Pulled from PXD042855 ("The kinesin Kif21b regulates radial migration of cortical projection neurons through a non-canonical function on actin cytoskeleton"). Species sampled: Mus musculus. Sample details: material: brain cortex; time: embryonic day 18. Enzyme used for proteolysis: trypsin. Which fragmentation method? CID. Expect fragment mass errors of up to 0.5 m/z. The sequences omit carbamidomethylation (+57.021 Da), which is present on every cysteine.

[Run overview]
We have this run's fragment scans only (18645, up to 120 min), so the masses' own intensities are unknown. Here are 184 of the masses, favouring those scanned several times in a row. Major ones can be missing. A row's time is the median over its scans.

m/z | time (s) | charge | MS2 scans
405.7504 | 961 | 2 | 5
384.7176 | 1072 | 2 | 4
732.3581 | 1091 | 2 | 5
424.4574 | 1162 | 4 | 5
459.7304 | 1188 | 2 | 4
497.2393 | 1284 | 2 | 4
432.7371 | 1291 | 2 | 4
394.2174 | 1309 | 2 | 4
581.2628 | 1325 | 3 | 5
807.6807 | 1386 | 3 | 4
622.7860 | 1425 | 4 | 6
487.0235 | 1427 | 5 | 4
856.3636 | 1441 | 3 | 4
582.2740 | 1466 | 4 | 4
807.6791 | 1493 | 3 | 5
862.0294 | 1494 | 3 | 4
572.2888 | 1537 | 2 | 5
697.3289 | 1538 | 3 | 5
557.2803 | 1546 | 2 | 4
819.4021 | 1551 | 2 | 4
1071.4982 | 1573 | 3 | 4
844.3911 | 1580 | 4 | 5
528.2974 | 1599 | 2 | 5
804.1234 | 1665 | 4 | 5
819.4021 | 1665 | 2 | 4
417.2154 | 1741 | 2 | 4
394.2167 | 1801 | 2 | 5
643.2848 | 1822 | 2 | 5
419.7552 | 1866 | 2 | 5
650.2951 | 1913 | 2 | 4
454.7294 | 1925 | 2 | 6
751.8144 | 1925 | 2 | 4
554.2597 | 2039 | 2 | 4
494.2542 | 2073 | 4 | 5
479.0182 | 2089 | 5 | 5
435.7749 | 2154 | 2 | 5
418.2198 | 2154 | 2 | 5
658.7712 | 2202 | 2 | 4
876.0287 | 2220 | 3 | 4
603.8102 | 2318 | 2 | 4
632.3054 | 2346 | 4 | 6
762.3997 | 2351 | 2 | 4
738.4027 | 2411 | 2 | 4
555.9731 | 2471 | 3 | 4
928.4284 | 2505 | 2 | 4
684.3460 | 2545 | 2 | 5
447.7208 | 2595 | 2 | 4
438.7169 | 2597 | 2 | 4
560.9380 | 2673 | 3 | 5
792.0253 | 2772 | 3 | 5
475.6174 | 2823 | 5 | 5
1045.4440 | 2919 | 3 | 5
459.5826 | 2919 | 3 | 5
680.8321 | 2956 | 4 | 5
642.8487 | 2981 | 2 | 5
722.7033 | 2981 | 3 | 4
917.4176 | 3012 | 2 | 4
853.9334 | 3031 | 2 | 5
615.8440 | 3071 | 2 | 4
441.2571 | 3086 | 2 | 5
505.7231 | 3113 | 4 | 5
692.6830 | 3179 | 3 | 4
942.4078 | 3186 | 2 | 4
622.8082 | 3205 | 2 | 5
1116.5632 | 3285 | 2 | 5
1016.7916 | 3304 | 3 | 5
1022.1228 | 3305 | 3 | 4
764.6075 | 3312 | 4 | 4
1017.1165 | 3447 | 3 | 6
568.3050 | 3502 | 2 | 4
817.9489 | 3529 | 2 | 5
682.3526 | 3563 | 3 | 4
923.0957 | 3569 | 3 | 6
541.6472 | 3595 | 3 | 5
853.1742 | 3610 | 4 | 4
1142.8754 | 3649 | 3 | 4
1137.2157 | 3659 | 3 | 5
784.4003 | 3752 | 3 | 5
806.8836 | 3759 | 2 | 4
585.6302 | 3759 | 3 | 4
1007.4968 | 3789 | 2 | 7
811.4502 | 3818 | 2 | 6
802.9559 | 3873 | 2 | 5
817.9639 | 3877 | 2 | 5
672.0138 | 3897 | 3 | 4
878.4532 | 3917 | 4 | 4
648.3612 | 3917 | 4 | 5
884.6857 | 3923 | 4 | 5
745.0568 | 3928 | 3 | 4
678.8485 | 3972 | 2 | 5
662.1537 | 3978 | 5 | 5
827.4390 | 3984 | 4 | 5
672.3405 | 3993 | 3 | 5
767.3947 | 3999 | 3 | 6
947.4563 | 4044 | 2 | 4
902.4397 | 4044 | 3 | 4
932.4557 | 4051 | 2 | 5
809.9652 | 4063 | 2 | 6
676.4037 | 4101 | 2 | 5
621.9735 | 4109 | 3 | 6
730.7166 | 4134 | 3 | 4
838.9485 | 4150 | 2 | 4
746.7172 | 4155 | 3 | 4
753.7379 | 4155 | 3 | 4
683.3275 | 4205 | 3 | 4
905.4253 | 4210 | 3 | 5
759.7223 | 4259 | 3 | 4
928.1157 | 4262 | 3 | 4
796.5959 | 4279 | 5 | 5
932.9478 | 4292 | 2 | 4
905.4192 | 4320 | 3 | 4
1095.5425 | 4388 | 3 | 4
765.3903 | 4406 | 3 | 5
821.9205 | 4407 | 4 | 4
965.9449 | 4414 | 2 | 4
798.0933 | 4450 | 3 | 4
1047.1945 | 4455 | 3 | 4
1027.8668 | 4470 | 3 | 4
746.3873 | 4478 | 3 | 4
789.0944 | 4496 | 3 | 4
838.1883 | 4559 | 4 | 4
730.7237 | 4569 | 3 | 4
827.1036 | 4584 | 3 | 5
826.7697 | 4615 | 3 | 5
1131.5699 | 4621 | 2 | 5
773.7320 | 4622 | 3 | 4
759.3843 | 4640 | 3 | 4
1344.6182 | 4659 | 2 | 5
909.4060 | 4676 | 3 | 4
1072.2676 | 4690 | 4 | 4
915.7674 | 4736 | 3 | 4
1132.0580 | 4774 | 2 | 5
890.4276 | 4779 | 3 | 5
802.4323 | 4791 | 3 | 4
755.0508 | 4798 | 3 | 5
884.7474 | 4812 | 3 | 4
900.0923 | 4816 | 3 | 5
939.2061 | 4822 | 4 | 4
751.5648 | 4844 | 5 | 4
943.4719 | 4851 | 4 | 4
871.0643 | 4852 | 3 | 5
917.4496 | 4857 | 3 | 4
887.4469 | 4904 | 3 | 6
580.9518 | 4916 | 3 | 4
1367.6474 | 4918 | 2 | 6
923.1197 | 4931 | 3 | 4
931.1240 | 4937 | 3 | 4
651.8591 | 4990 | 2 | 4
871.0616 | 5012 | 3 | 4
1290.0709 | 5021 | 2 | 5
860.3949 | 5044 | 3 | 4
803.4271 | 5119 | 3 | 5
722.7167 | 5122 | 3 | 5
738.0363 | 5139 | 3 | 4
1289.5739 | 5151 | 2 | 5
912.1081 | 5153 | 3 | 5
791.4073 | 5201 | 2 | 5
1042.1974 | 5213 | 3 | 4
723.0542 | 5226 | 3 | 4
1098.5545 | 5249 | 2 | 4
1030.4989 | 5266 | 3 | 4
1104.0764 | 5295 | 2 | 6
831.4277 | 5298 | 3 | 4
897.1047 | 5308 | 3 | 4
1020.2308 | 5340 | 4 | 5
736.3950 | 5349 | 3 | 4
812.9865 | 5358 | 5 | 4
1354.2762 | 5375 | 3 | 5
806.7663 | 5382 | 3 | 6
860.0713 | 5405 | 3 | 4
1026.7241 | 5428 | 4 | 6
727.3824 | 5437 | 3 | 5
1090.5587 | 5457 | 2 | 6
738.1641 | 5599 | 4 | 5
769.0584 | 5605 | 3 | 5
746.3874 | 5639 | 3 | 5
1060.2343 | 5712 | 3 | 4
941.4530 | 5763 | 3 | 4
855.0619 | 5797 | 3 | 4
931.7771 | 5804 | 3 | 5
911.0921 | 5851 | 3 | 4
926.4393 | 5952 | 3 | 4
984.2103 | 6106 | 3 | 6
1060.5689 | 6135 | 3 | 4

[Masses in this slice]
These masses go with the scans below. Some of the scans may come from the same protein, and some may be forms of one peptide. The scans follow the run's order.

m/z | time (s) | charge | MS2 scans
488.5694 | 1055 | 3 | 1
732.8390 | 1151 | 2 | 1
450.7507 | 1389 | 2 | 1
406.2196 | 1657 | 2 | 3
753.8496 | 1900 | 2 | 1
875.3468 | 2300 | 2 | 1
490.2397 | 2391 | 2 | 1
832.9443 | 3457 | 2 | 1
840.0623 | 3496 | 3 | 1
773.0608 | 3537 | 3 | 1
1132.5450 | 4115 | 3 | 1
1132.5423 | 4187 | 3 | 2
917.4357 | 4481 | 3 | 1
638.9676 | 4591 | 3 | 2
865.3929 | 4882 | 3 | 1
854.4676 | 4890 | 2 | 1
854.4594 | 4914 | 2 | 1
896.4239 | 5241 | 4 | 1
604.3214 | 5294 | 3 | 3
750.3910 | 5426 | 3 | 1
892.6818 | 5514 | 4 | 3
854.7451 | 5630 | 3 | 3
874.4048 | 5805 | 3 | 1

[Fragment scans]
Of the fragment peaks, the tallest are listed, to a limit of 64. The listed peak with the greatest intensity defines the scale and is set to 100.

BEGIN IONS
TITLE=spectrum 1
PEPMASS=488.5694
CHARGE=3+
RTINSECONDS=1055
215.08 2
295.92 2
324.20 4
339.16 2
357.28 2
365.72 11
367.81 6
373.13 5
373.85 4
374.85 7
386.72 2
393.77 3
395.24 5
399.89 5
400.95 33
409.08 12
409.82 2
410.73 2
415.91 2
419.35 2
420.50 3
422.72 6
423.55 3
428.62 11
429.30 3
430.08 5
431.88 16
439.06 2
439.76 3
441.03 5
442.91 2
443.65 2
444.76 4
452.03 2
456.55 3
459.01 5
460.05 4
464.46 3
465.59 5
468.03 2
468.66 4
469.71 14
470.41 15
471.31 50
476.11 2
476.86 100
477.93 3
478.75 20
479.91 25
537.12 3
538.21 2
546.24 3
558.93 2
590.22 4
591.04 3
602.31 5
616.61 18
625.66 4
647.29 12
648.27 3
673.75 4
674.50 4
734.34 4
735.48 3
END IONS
Interpreted peaks: y4 476.86, y5 +I 590.22, y6 +G 647.29, y7 +S 734.34, y8 2+ +Q 431.88, b2 +VD 215.08, b4 +GT 373.13, b6 +TQ 602.31, b7 2+ +Q 365.72, b8 2+ +S 409.08, b9-H2O 2+ 428.62, y12-H2O 2+ or y12-NH3 2+ 616.61, y4 iso1 477.93, y6 iso1 648.27
Rank 1: VDGTTQQSGIENSK, 99%

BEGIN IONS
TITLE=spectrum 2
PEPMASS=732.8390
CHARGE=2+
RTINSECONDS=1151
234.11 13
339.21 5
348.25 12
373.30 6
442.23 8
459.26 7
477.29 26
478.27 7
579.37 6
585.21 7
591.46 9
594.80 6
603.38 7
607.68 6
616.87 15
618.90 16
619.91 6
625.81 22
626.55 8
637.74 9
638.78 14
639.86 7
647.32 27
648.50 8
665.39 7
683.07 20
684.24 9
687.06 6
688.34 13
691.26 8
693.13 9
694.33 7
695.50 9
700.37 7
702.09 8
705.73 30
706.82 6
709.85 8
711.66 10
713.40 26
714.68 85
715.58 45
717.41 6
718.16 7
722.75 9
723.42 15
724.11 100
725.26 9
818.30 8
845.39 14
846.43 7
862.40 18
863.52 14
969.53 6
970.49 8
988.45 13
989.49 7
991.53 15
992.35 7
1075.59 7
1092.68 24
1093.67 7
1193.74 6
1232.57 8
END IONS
Against scan 1, this peptide measures about 0.98 Da heavier. Recurring here: that scan's b4, y4 and y6.
Interpreted peaks: y2 +SK 234.11, y3 +N 348.25, y4 +E 477.29, y6 +GI 647.32, y8 +QS 862.40, y9 +Q[Deamidated] 991.53, y10 +T 1092.68, y11 +T 1193.74, y12 2+ +G 625.81, b4 373.30, b6 +TQ[Deamidated] 603.38, b8 +QS 818.30, b10 +GI 988.45, y4-H2O 459.26, y7-NH3 717.41, y8-NH3 845.39, y10-NH3 1075.59, y12-H2O 1232.57, b6-H2O 585.21, b7-H2O 713.40, b10-H2O 970.49, precursor-H2O 2+ 724.11, y4 iso1 478.27, y6 iso1 648.50, y8-NH3 iso1 846.43, b10 iso1 989.49, y9 iso1 992.35, y10 iso1 1093.67
Rank 1: VDGTTQ[Deamidated]QSGIENSK, 85% / VDGTTQQ[Deamidated]SGIENSK, 10%

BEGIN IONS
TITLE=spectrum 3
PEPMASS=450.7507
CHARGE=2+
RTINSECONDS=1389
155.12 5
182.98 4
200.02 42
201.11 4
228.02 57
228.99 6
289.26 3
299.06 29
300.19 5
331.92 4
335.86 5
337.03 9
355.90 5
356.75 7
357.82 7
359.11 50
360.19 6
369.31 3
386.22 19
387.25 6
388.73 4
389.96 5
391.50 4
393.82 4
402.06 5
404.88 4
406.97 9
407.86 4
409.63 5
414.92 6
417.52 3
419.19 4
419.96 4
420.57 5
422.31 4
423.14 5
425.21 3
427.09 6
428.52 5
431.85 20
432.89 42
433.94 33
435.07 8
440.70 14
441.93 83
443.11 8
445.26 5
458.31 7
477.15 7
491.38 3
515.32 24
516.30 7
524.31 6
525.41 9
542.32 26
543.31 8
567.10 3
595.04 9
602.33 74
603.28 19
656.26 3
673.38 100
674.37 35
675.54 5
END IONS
Interpreted peaks: y3 +PSR 359.11, y4 +V 458.31, y5 +G 515.32, y6 +S 602.33, y7 +A 673.38, b2 +NL 228.02, b3 +A 299.06, b4 +S 386.22, b6 +GV 542.32, b5-H2O 425.21, b6-H2O 524.31, a2 200.02, precursor-H2O 2+ 441.93, y3 iso1 360.19, b4 iso1 387.25, y5 iso1 516.30, b6 iso1 543.31, y6 iso1 603.28, y7 iso1 674.37
Rank 1: NLASGVPSR, 99%

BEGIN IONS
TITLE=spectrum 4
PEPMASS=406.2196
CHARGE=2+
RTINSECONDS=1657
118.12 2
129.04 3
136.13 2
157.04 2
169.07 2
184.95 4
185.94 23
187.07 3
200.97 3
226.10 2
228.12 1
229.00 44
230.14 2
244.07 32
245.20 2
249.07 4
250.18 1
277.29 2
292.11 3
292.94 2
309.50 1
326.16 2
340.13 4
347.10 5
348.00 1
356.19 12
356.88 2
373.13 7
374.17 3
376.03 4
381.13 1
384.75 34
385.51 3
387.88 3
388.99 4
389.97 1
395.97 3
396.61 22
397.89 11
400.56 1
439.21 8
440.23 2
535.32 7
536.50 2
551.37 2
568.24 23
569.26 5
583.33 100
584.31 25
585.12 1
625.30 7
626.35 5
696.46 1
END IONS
Interpreted peaks: y2 +PK 244.07, y3 +E 373.13, y5 +PL 583.33, y5 2+ 292.11, b2 +[Carbamyl]-GQ 229.00, b4 +PL 439.21, b5 +E 568.24, y1-H2O 129.04, a2 200.97, y6 2+ or y3-NH3 356.19, b4 iso1 440.23, b5 iso1 569.26, y5 iso1 584.31
Rank 1: [Carbamyl]-GQPLEPK, 90%

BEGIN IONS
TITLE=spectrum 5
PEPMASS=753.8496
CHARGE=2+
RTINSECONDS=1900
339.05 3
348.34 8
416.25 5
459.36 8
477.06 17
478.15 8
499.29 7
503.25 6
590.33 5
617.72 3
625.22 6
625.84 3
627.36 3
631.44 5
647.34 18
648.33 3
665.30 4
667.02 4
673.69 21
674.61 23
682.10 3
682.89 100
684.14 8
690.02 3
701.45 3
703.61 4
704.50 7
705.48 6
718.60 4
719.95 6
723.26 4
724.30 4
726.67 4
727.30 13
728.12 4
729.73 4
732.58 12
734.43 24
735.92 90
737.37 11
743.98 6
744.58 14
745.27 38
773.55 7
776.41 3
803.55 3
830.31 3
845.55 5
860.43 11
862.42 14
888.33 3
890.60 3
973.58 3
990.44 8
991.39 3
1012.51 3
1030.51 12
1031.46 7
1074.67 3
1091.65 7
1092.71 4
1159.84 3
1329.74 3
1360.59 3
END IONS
Compared with scan 1, this peptide measures about 43.00 Da heavier. The peaks in common include scan 1's y4, y5, y6 and y7. Shifted by that mass: that scan's b4 to 416.25.
Interpreted peaks: y3 +NSK 348.34, y4 +E 477.06, y5 +I 590.33, y6 +G 647.34, y7 +S 734.43, y8 +Q 862.42, y9 +Q 990.44, y10 +T 1091.65, y13 2+ +DGT 682.89, b4 416.25, b7 +TQQ 773.55, b8 +S 860.43, b10 +GI 1030.51, b13 +ENS 1360.59, y4-H2O 459.36, y9-NH3 973.58, b5-H2O 499.29, b6-H2O 627.36, b10-H2O 1012.51, precursor-H2O 2+ 745.27, y6 iso1 648.33, y9 iso1 991.39, b10 iso1 1031.46, y10 iso1 1092.71
Rank 1: [Carbamyl]-VDGTTQQSGIENSK, 85%

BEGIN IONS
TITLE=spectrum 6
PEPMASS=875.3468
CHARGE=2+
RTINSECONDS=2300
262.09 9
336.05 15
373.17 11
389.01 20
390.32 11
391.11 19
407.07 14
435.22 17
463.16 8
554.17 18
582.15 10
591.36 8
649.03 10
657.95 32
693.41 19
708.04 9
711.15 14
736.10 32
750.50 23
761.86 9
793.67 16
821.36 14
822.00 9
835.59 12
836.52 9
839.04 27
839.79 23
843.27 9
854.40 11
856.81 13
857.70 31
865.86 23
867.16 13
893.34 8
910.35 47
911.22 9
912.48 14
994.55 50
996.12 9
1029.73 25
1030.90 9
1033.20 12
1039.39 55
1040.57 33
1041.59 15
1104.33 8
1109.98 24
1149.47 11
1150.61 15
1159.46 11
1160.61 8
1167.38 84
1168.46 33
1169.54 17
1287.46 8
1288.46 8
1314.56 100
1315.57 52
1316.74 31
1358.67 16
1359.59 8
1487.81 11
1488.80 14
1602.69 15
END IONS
Interpreted peaks: y3 +EDK 391.11, y6 +CQA 750.50, y7 +C 910.35, y8 +E 1039.39, y9 +Q 1167.38, y10 +F 1314.56, y10 2+ 657.95, y12 2+ +GV 736.10, y13 2+ +N[Deamidated] 793.67, b3 +YN[Deamidated]G 336.05, b4 +V 435.22, b5 +F 582.15, b9 1159.46, b10 +Q 1287.46, b11 +A 1358.67, b12 +E 1487.81, b13 +D 1602.69, y3-H2O 373.17, y7-NH3 893.34, y9-H2O 1149.47, b6-NH3 693.41, b7-H2O 821.36, a4 407.07, a5 554.17, y2 or b2-NH3 262.09, precursor-H2O 2+ 865.86, y7 iso1 911.22, y8 iso1 1040.57, b9 iso1 1160.61, y9 iso1 1168.46, b10 iso1 1288.46, y10 iso1 1315.57, b11 iso1 1359.59
Rank 1: YN[Deamidated]GVFQECCQAEDK as its M+1 isotope, 90%

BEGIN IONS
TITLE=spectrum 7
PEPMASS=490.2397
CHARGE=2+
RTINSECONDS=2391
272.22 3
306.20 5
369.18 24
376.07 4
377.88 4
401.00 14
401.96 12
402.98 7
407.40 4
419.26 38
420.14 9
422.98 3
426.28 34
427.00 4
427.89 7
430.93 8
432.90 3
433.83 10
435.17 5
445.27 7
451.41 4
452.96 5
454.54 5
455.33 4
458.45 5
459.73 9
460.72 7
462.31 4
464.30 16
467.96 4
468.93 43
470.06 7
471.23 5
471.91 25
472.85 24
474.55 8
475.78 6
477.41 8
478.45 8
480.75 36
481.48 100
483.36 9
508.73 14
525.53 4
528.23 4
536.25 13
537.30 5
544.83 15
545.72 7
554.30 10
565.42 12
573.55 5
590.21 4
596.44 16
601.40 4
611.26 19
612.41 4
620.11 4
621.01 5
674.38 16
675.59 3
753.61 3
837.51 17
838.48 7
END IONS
Interpreted peaks: y2 +PR 272.22, y3 +P 369.18, y4 +G 426.28, y6 +TM[Oxidation] 674.38, y7 +Y 837.51, y7 2+ 419.26, b2 +[Carbamyl]-VY 306.20, b4 +TM[Oxidation] 554.30, b5 +G 611.26, b4-H2O 536.25, precursor-H2O 2+ 481.48, b4-H2O iso1 537.30, b5 iso1 612.41, y7 iso1 838.48
Rank 1: [Carbamyl]-VYTM[Oxidation]GPPR, 90%

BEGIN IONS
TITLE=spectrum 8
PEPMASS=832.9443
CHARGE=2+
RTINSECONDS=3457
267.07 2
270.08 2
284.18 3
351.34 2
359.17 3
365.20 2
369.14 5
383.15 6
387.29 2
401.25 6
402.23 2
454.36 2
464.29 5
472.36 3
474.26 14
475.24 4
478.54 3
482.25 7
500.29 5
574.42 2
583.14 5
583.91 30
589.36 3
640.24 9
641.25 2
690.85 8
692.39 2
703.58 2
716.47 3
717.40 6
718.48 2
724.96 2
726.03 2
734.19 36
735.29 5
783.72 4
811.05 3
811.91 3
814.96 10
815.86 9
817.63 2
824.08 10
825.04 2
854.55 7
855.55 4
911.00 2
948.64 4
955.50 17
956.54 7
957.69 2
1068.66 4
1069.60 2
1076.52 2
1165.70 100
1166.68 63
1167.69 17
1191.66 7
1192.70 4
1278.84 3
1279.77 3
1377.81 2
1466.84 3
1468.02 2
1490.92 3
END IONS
Interpreted peaks: y3 +WLR 474.26, y4 +D 589.36, y5 +Q 717.40, y6 +H 854.55, y7 +T 955.50, y8 +I 1068.66, y9 +P 1165.70, y10 +L 1278.84, y10 2+ 640.24, y12 +ST 1466.84, y12 2+ 734.19, b4 387.29, b5 +L 500.29, b9 948.64, b10 +Q 1076.52, b11 +D 1191.66, b12 +W 1377.81, b13 +L 1490.92, y12-H2O 2+ 724.96, b4-H2O 369.14, b5-H2O 482.25, b7-H2O 692.39, a4 359.17, a5 472.36, precursor-H2O 2+ 824.08, y3 iso1 475.24, y5 iso1 718.48, y6 iso1 855.55, y7 iso1 956.54, y8 iso1 1069.60, y9 iso1 1166.68, b11 iso1 1192.70, y10 iso1 1279.77, y12 iso1 1468.02
Rank 1: VVSTLPITHQDWLR, 99%

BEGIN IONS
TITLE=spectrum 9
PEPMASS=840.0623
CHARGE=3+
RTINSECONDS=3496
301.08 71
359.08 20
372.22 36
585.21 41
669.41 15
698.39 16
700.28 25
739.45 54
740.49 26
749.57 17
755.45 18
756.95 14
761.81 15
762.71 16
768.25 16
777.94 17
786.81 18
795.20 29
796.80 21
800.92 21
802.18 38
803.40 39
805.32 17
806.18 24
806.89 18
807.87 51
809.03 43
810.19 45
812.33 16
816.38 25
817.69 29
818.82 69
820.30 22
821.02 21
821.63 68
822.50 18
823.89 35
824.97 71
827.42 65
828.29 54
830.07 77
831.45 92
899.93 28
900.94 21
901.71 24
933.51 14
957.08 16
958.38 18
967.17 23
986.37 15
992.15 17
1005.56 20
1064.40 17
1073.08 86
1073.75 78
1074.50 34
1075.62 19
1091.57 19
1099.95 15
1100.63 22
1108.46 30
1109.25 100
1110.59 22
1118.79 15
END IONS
Interpreted peaks: y3 +PGK 301.08, y4 +A 372.22, y6 +NV 585.21, y7 +I 698.39, y8 +E 827.42, y14 2+ 700.28, y16 2+ +QN 821.63, y19 2+ +LTG 957.08, b7 820.30, b14 2+ 739.45, b15 2+ +N[Deamidated] 796.80, b20 2+ 1073.75, b21 2+ +A 1109.25, b18-H2O 2+ 958.38, b21-H2O 2+ 1100.63
Rank 1: EEMSQ[Deamidated]LTGQNSGDVN[Deamidated]VEINVAPGK, 25% / EEMSQLTGQN[Deamidated]SGDVN[Deamidated]VEINVAPGK, 15% / EEMSQLTGQ[Deamidated]NSGDVN[Deamidated]VEINVAPGK, 15% / EEMSQLTGQN[Deamidated]SGDVNVEINVAPGK as its M+1 isotope, 10%

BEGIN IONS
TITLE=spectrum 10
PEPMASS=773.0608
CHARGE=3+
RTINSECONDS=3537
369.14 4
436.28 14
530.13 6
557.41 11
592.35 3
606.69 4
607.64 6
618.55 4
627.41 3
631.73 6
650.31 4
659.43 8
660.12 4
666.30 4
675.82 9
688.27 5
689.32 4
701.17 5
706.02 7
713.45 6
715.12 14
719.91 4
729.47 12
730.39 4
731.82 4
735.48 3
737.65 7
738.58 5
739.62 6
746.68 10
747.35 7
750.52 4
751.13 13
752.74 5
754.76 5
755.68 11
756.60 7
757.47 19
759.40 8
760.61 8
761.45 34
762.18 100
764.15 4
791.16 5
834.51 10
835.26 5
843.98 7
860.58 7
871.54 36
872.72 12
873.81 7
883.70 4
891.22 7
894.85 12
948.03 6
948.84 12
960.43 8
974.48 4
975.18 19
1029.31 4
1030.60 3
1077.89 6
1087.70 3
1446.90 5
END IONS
Interpreted peaks: y6 618.55, y9 +PVG 871.54, y9 2+ 436.28, y11 +SE 1087.70, y15 2+ 729.47, y17 2+ +QT 843.98, y18 2+ +T 894.85, b7 759.40, b8 +T 860.58, b13 2+ 659.43, b14 +E 1446.90, y8-NH3 757.47, b11-H2O 2+ 557.41, b14-H2O 2+ 715.12, y9 iso1 872.72
Rank 1: ADIVMTQTP[Oxidation]ASVSEPVGGTVTIK, 35%

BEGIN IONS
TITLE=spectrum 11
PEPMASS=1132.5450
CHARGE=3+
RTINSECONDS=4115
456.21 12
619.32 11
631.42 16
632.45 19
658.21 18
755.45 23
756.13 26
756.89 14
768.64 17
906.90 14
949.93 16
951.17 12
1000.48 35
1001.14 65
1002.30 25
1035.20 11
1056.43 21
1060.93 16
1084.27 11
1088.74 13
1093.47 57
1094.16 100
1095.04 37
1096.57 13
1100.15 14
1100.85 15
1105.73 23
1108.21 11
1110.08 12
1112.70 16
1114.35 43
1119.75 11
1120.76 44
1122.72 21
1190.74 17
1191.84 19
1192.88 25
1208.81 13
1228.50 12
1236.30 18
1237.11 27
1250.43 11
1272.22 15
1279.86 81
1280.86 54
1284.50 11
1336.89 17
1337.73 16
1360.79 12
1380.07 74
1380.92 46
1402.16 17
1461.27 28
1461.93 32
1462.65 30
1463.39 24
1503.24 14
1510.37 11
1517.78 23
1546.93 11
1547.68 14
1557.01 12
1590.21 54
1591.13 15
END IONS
Interpreted peaks: y6 631.42, y7 +H 768.64, y14 2+ 756.13, y17 2+ +SSQ 906.90, y19 2+ +TS 1001.14, y21 2+ +SV 1094.16, y25 2+ 1279.86, y26 2+ +L 1336.89, y27 2+ +S 1380.07, y28 2+ +Y 1461.93, y30 2+ +GL 1546.93, y31 2+ +S 1590.21, b12 1208.81, b5-NH3 456.21, b6-NH3 619.32
Rank 1: QSSGLYSLSSVVSVTSSSQPVTCN[Deamidated]VAHPATNTK as its M+1 isotope, 45% / Q[Deamidated]SSGLYSLSSVVSVTSSSQPVTCN[Deamidated]VAHPATNTK, 15% / Q[Deamidated]SSGLYSLSSVVSVTSSSQ[Deamidated]PVTCNVAHPATNTK, 15% / QSSGLYSLSSVVSVTSSSQ[Deamidated]PVTCNVAHPATNTK as its M+1 isotope, 10%

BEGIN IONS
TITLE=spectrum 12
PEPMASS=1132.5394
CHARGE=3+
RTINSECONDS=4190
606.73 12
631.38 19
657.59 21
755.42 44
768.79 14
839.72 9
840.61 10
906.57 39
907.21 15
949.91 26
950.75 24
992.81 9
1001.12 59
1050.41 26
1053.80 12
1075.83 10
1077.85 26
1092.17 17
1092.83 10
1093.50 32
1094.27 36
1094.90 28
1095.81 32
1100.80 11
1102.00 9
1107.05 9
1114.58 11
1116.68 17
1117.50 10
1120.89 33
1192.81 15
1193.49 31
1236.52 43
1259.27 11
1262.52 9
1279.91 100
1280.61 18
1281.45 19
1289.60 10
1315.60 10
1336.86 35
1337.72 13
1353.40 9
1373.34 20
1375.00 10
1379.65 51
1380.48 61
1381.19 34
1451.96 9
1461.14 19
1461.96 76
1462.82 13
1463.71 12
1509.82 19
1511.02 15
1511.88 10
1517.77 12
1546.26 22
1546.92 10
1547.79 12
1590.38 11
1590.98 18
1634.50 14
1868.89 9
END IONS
Interpreted peaks: y6 631.38, y12 2+ 657.59, y14 +PV 1509.82, y14 2+ 755.42, y17 2+ +SSQ[Deamidated] 907.21, y19 2+ +TS 1001.12, y20 2+ +V 1050.41, y21 2+ +S 1094.27, y23 2+ +VV 1193.49, y24 2+ +S 1236.52, y25 2+ +S 1279.91, y26 2+ +L 1336.86, y27 2+ +S 1380.48, y28 2+ +Y 1461.96, y30 2+ +GL 1546.92, y31 2+ +S 1590.38, b22 2+ 1092.17, y14 iso1 1511.02
Rank 1: QSSGLYSLSSVVSVTSSSQ[Deamidated]PVTCNVAHPATNTK as its M+1 isotope, 50% / Q[Deamidated]SSGLYSLSSVVSVTSSSQ[Deamidated]PVTCNVAHPATNTK, 25% / Q[Deamidated]SSGLYSLSSVVSVTSSSQPVTCNVAHPATNTK as its M+1 isotope, 5%

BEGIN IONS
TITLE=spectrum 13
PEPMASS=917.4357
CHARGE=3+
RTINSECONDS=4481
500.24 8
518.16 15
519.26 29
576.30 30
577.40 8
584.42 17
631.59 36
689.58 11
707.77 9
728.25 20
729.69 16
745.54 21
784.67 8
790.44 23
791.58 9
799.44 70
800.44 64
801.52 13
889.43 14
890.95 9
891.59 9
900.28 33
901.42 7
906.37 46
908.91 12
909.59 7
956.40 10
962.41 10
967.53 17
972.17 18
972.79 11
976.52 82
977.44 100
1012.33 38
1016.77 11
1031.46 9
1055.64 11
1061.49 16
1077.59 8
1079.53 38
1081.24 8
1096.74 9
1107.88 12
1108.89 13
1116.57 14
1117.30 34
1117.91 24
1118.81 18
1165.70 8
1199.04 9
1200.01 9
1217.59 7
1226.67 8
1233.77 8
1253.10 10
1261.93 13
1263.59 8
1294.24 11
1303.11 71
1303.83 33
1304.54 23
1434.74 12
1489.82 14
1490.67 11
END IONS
Interpreted peaks: y4 519.26, y5 +G 576.30, y7 +TL 790.44, y8 +V 889.43, y10 +ST 1077.59, y12 2+ +PS 631.59, y18 2+ 976.52, y19 2+ +A 1012.33, y21 2+ +PL 1117.30, b5 518.16, b7 +PL 728.25, b8 +A 799.44, b14 2+ 745.54, b20 2+ 1031.46, b22 2+ +LG 1116.57, b24 2+ +CL 1253.10, y18-H2O 2+ 967.53, b5-H2O 500.24, b19-H2O 2+ 972.17, y5 iso1 577.40, y7 iso1 791.58
Rank 1: AP[Oxidation]SVFPLAPCCGDTPSSTVTLGCLVK, 35%

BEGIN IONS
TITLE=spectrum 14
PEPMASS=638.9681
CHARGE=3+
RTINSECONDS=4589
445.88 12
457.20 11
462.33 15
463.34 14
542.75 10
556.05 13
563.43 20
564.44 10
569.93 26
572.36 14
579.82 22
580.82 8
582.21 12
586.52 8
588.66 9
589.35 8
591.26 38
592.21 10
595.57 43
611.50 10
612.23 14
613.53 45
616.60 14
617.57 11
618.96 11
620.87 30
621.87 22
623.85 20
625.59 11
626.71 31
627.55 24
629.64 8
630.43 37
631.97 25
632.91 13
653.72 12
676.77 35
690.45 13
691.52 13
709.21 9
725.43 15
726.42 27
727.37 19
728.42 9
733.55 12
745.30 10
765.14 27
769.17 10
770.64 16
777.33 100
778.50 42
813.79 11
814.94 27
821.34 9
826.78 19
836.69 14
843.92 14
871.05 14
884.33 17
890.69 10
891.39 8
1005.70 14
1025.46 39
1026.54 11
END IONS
Interpreted peaks: y3 +WEK 462.33, y4 +E 591.26, y5 +V 690.45, y6 +S 777.33, y7 +I 890.69, y10 2+ +PSD 595.57, y11 2+ +Y 676.77, b5 563.43, b6 +Y 726.42, b9 +PSD 1025.46, b10 2+ +I 569.93, b11 2+ +S 613.53, b5 iso1 564.44, y4 iso1 592.21, y6 iso1 778.50, b9 iso1 1026.54
Rank 1: MINGFYPSDISVEWEK, 99%

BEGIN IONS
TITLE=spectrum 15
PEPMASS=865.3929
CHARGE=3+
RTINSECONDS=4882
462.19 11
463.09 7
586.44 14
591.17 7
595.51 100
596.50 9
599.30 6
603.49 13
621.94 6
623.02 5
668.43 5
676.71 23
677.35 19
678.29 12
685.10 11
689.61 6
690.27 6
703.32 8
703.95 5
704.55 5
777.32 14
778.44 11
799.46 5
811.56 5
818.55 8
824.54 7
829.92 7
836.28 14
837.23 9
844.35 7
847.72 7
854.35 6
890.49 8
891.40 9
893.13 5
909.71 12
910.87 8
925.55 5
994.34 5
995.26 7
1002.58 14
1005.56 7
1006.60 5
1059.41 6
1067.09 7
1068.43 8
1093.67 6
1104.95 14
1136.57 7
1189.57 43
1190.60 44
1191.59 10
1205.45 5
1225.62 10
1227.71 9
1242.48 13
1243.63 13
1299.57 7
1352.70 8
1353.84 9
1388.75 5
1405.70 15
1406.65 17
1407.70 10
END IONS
Interpreted peaks: none made
Rank 1: unassigned

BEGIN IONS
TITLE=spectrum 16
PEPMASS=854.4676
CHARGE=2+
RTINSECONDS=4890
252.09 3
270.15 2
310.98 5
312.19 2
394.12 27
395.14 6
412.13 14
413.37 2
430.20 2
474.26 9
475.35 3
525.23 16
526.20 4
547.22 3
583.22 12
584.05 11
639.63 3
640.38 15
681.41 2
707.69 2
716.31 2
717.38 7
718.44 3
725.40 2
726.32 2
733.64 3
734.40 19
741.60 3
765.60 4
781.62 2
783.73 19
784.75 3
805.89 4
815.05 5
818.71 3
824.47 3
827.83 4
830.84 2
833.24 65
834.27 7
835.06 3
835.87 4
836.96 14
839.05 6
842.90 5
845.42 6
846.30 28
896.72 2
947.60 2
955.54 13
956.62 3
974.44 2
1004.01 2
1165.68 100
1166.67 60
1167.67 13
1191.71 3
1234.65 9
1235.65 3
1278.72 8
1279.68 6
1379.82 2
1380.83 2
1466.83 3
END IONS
Against scan 8, this peptide measures about 43.05 Da heavier. The peaks in common include scan 8's y3, y5, y7, y9, y10 and y12. Shifted by that mass: that scan's b4 to 430.20, b11 to 1234.65.
Interpreted peaks: y3 +WLR 474.26, y5 +QD 717.38, y7 +TH 955.54, y9 +PI 1165.68, y9 2+ 583.22, y10 +L 1278.72, y11 +T 1379.82, y12 +S 1466.83, y13 2+ +V 783.73, b4 430.20, b6 +LP 640.38, b11 1234.65, y2-H2O 270.15, b4-H2O 412.13, b5-H2O 525.23, precursor-NH3 2+ 846.30, y3 iso1 475.35, b5-H2O iso1 526.20, y5 iso1 718.44, y7 iso1 956.62, y9 iso1 1166.67, b11 iso1 1235.65, y10 iso1 1279.68, y11 iso1 1380.83
Rank 1: [Carbamyl]-VVSTLPITHQDWLR, 90%

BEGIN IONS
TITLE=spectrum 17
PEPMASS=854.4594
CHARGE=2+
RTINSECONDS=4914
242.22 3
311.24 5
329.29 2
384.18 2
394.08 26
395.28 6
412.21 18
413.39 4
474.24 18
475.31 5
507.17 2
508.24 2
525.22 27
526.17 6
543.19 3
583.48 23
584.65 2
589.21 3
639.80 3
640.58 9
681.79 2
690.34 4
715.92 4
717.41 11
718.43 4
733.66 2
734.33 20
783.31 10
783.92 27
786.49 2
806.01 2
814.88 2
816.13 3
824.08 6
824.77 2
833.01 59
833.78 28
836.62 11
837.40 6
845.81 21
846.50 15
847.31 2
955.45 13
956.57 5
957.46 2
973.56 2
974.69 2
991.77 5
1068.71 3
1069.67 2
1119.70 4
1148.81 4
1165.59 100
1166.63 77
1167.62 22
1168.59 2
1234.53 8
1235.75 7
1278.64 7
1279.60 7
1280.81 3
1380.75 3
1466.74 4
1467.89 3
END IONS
The same precursor as scan 16 and at about the same time. Recurring here: scan 16's y3, y5, y7, y9, y9 2+, y10, y12 and y13 2+.
Interpreted peaks: y3 +WLR 474.24, y4 +D 589.21, y5 +Q 717.41, y7 +TH 955.45, y9 +PI 1165.59, y9 2+ 583.48, y10 +L 1278.64, y10 2+ 639.80, y11 2+ +T 690.34, y12 +S 1466.74, y12 2+ 734.33, y13 2+ +V 783.92, b2 +[Carbamyl]-VV 242.22, b3 +S 329.29, b5 +TL 543.19, b10 1119.70, b11 +D 1234.53, b3-H2O 311.24, b4-H2O 412.21, b5-H2O 525.22, b9-H2O 973.56, b4-H2O iso1 413.39, y3 iso1 475.31, b5-H2O iso1 526.17, y5 iso1 718.43, y7 iso1 956.57, b9-H2O iso1 974.69, y9 iso1 1166.63, y10 iso1 1279.60, y12 iso1 1467.89
Rank 1: [Carbamyl]-VVSTLPITHQDWLR, 85%

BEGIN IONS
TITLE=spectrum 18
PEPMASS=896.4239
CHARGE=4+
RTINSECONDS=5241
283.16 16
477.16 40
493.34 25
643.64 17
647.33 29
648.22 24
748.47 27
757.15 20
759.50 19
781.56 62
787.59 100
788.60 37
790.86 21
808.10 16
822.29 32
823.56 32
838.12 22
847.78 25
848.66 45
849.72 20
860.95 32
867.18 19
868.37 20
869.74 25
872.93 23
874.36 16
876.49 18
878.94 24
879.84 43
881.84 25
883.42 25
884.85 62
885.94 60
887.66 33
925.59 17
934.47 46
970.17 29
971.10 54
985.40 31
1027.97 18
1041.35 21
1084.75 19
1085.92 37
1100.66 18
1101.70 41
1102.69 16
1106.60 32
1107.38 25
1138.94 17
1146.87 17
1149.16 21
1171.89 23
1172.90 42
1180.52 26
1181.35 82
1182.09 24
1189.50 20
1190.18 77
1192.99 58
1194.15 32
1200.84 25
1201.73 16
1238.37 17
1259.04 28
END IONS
Interpreted peaks: y15 2+ 970.17, y16 2+ +D 1027.97, y18 2+ +QD 1149.16, y19 2+ +S 1192.99, b9 985.40, b16 2+ 879.84, b21 2+ 1181.35, b8-H2O 868.37
Rank 1: TPEVTCVVVDVSQDDP[Oxidation]EVQFTWYINNEQVR, 30% / TPEVTCVVVDVSQDDPEVQFTW[Oxidation]YINNEQVR, 10%

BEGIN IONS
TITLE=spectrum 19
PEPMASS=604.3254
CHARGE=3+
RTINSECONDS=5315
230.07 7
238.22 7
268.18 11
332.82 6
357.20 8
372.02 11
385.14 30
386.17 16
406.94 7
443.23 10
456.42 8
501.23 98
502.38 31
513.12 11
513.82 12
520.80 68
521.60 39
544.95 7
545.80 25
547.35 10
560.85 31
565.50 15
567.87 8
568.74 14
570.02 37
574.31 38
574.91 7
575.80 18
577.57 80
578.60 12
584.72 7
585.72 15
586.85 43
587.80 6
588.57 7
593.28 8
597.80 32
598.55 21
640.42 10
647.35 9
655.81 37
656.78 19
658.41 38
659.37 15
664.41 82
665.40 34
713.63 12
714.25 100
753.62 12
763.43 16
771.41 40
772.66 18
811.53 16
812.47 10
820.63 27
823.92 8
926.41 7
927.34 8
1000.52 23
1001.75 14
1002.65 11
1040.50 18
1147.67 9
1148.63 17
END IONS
Interpreted peaks: y7 714.25, y8 +G 771.41, y9 2+ +I 443.23, y15 2+ 763.43, b2 +ND 230.07, b9 927.34, b10 +I 1040.50, b10 2+ 520.80, b14 2+ 713.63, b13-H2O 2+ 647.35, b17-H2O 2+ 823.92
Rank 1: NDGATILKNIGVDNPAAK, 98%

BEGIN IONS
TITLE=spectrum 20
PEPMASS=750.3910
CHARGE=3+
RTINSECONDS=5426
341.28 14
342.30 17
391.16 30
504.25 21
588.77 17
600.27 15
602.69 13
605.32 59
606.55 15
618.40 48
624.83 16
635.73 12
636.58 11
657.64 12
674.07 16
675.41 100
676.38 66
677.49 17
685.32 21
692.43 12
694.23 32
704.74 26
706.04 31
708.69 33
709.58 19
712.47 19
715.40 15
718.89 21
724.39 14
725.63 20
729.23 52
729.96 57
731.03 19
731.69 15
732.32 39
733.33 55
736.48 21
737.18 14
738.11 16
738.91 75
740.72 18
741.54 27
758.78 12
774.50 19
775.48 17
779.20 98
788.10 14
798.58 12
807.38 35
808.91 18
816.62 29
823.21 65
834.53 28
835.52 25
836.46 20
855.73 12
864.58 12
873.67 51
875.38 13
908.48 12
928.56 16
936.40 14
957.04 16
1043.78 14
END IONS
Interpreted peaks: y6 618.40, y7 +G 675.41, y8 +V 774.50, y15 2+ 708.69, y17 2+ +QT 823.21, y18 2+ +T 873.67, b3 +[Carbamyl]-AFE 391.16, b4 +L 504.25, b5 +T 605.32, b6 +Q 733.33, b15 2+ 788.10, b16 2+ +G 816.62, b16-H2O 2+ 807.38
Rank 1: [Carbamyl]-AFELTQTPSSVEAAVGGTVTIK, 40%

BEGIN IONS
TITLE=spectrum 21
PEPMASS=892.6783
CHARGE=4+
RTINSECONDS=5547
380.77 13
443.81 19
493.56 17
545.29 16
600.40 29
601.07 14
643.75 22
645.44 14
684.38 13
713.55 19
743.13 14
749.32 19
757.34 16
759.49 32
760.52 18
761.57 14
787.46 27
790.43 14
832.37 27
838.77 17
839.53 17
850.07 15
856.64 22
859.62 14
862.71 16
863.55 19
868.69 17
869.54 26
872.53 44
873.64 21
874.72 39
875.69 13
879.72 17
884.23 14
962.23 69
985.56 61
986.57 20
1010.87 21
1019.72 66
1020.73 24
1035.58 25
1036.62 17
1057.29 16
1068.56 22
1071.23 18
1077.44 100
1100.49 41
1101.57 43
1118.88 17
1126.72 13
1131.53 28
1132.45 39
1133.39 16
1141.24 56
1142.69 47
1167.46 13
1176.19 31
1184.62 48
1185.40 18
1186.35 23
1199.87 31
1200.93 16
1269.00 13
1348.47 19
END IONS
Interpreted peaks: y5 645.44, y6 +N 759.49, y7 +I 872.53, y8 +Y 1035.58, y15 2+ 962.23, y16 2+ +D 1019.72, y17 2+ +D 1077.44, y18 2+ +Q 1141.24, y19 2+ +S 1184.62, b7 787.46, b10 +VVD 1100.49, b23 2+ 1348.47, b16-H2O 2+ 862.71, b9 or b18 2+ 985.56, y6 iso1 760.52, y7 iso1 873.64, y8 iso1 1036.62
Rank 1: TPEVTCVVVDVSQDDPEVQFTWYINNEQVR as its M+1 isotope, 45% / TPEVTCVVVDVSQDDPEVQ[Deamidated]FTWYINNEQVR, 25%

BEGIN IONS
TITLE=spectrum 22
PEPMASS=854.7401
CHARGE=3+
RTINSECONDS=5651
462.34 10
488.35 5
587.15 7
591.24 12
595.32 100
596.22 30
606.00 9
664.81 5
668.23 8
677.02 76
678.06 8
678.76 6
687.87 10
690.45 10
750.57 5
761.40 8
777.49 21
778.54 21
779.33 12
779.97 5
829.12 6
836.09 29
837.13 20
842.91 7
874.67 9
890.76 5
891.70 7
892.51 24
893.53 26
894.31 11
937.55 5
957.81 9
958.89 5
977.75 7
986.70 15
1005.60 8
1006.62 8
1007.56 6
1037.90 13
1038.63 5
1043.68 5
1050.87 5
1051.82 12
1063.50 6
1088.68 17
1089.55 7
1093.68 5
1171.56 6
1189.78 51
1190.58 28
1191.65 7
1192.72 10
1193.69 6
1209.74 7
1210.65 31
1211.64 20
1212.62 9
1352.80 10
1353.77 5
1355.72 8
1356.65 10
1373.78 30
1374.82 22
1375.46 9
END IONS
Relative to scan 14, the neutral mass is about 647.32 Da heavier. The peaks in common include scan 14's y3, y4, y5, y6, y10 2+ and y11 2+. Shifted by that mass, divided by the ion's charge: that scan's b5 to 1210.65 (b11 here), b6 to 1373.78 (b12 here), b10 2+ to 893.53 (b16 2+ here).
Interpreted peaks: y3 +WEK 462.34, y4 +E 591.24, y5 +V 690.45, y6 +S 777.49, y8 +DI 1005.60, y10 +PS 1189.78, y10 2+ 595.32, y11 +Y 1352.80, y11 2+ 677.02, y12 2+ +F 750.57, y14 2+ +NG 836.09, y17 2+ +CMI 1037.90, y18 2+ +T 1088.68, b5 488.35, b9 1006.62, b10 +G 1063.50, b11 +F 1210.65, b11 2+ 606.00, b12 +Y 1373.78, b16 2+ 893.53, b18 2+ +SV 986.70, y10-H2O 1171.56, b7-H2O 761.40, b12-H2O 1355.72, b12-NH3 1356.65, b8 or y15 2+ 892.51, b9 iso1 1007.56, y10 iso1 1190.58, b11 iso1 1211.64, y11 iso1 1353.77, b12 iso1 1374.82
Rank 1: SVSLTCMINGFYPSDISVEWEK, 99%

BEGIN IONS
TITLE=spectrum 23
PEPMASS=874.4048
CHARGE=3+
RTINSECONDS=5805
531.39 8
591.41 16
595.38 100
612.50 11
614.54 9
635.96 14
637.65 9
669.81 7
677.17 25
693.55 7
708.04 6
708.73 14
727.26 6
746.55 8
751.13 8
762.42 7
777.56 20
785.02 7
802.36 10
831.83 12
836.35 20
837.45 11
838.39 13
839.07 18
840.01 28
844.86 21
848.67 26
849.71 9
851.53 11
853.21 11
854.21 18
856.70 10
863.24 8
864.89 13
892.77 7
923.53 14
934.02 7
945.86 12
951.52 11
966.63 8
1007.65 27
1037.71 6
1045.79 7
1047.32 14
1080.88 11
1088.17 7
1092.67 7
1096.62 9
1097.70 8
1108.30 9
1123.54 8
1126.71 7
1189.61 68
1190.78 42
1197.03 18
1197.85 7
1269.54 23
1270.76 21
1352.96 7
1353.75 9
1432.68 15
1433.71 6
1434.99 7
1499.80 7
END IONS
Compared with scan 22, this peptide measures about 58.99 Da heavier. Recurring here: that scan's y4, y6, y10, y10 2+, y11 2+ and y14 2+. Moved by the same mass: scan 22's b11 to 1269.54, b12 to 1432.68.
Interpreted peaks: y4 591.41, y6 +SV 777.56, y9 +SDI 1092.67, y10 +P 1189.61, y10 2+ 595.38, y11 2+ +Y 677.17, y12 +F 1499.80, y14 2+ +NG 836.35, y15 2+ +I 892.77, y18 2+ +TCM[Oxidation] 1096.62, y20 2+ +SL 1197.03, b5 531.39, b7 +CM[Oxidation] 838.39, b8 +I 951.52, b11 +NGF 1269.54, b12 +Y 1432.68, b12-H2O 2+ 708.04, y10 iso1 1190.78, b12 iso1 1433.71
Rank 1: [Carbamyl]-SVSLTCM[Oxidation]INGFYPSDISVEWEK, 85%

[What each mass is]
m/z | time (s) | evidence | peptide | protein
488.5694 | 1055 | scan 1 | VDGTTQQSGIENSK | -
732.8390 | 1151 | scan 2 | VDGTTQ[Deamidated]QSGIENSK (site uncertain) | -
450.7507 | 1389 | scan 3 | NLASGVPSR | Igkv4-80
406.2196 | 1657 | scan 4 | [Carbamyl]-GQPLEPK | -
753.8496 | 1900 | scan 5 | [Carbamyl]-VDGTTQQSGIENSK | -
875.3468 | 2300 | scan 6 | YN[Deamidated]GVFQECCQAEDK as its M+1 isotope | ALB of Bos taurus, a contaminant
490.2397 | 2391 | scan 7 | [Carbamyl]-VYTM[Oxidation]GPPR | -
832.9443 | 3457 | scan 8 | VVSTLPITHQDWLR | -
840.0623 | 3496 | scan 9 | EEMSQ[Deamidated]LTGQNSGDVN[Deamidated]VEINVAPGK (only a guess) | KRT9 of Homo sapiens (or a close relative), a contaminant, if the peptide is right
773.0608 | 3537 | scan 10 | ADIVMTQTP[Oxidation]ASVSEPVGGTVTIK (only a guess) | -
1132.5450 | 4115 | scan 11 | QSSGLYSLSSVVSVTSSSQPVTCN[Deamidated]VAHPATNTK as its M+1 isotope (only a guess) | -
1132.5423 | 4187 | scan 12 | QSSGLYSLSSVVSVTSSSQ[Deamidated]PVTCNVAHPATNTK as its M+1 isotope (uncertain) | -
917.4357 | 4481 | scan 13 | AP[Oxidation]SVFPLAPCCGDTPSSTVTLGCLVK (only a guess) | -
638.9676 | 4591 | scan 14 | MINGFYPSDISVEWEK | -
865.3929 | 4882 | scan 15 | no label | -
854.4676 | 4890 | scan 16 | [Carbamyl]-VVSTLPITHQDWLR | -
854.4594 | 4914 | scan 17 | [Carbamyl]-VVSTLPITHQDWLR | -
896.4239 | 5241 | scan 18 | TPEVTCVVVDVSQDDP[Oxidation]EVQFTWYINNEQVR (only a guess) | -
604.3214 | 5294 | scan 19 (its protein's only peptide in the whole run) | NDGATILKNIGVDNPAAK | Cct2 (rests on one peptide)
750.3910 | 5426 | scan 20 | [Carbamyl]-AFELTQTPSSVEAAVGGTVTIK (only a guess) | -
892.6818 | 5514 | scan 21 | TPEVTCVVVDVSQDDPEVQFTWYINNEQVR as its M+1 isotope (only a guess) | -
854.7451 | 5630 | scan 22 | SVSLTCMINGFYPSDISVEWEK | -
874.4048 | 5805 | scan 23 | [Carbamyl]-SVSLTCM[Oxidation]INGFYPSDISVEWEK | -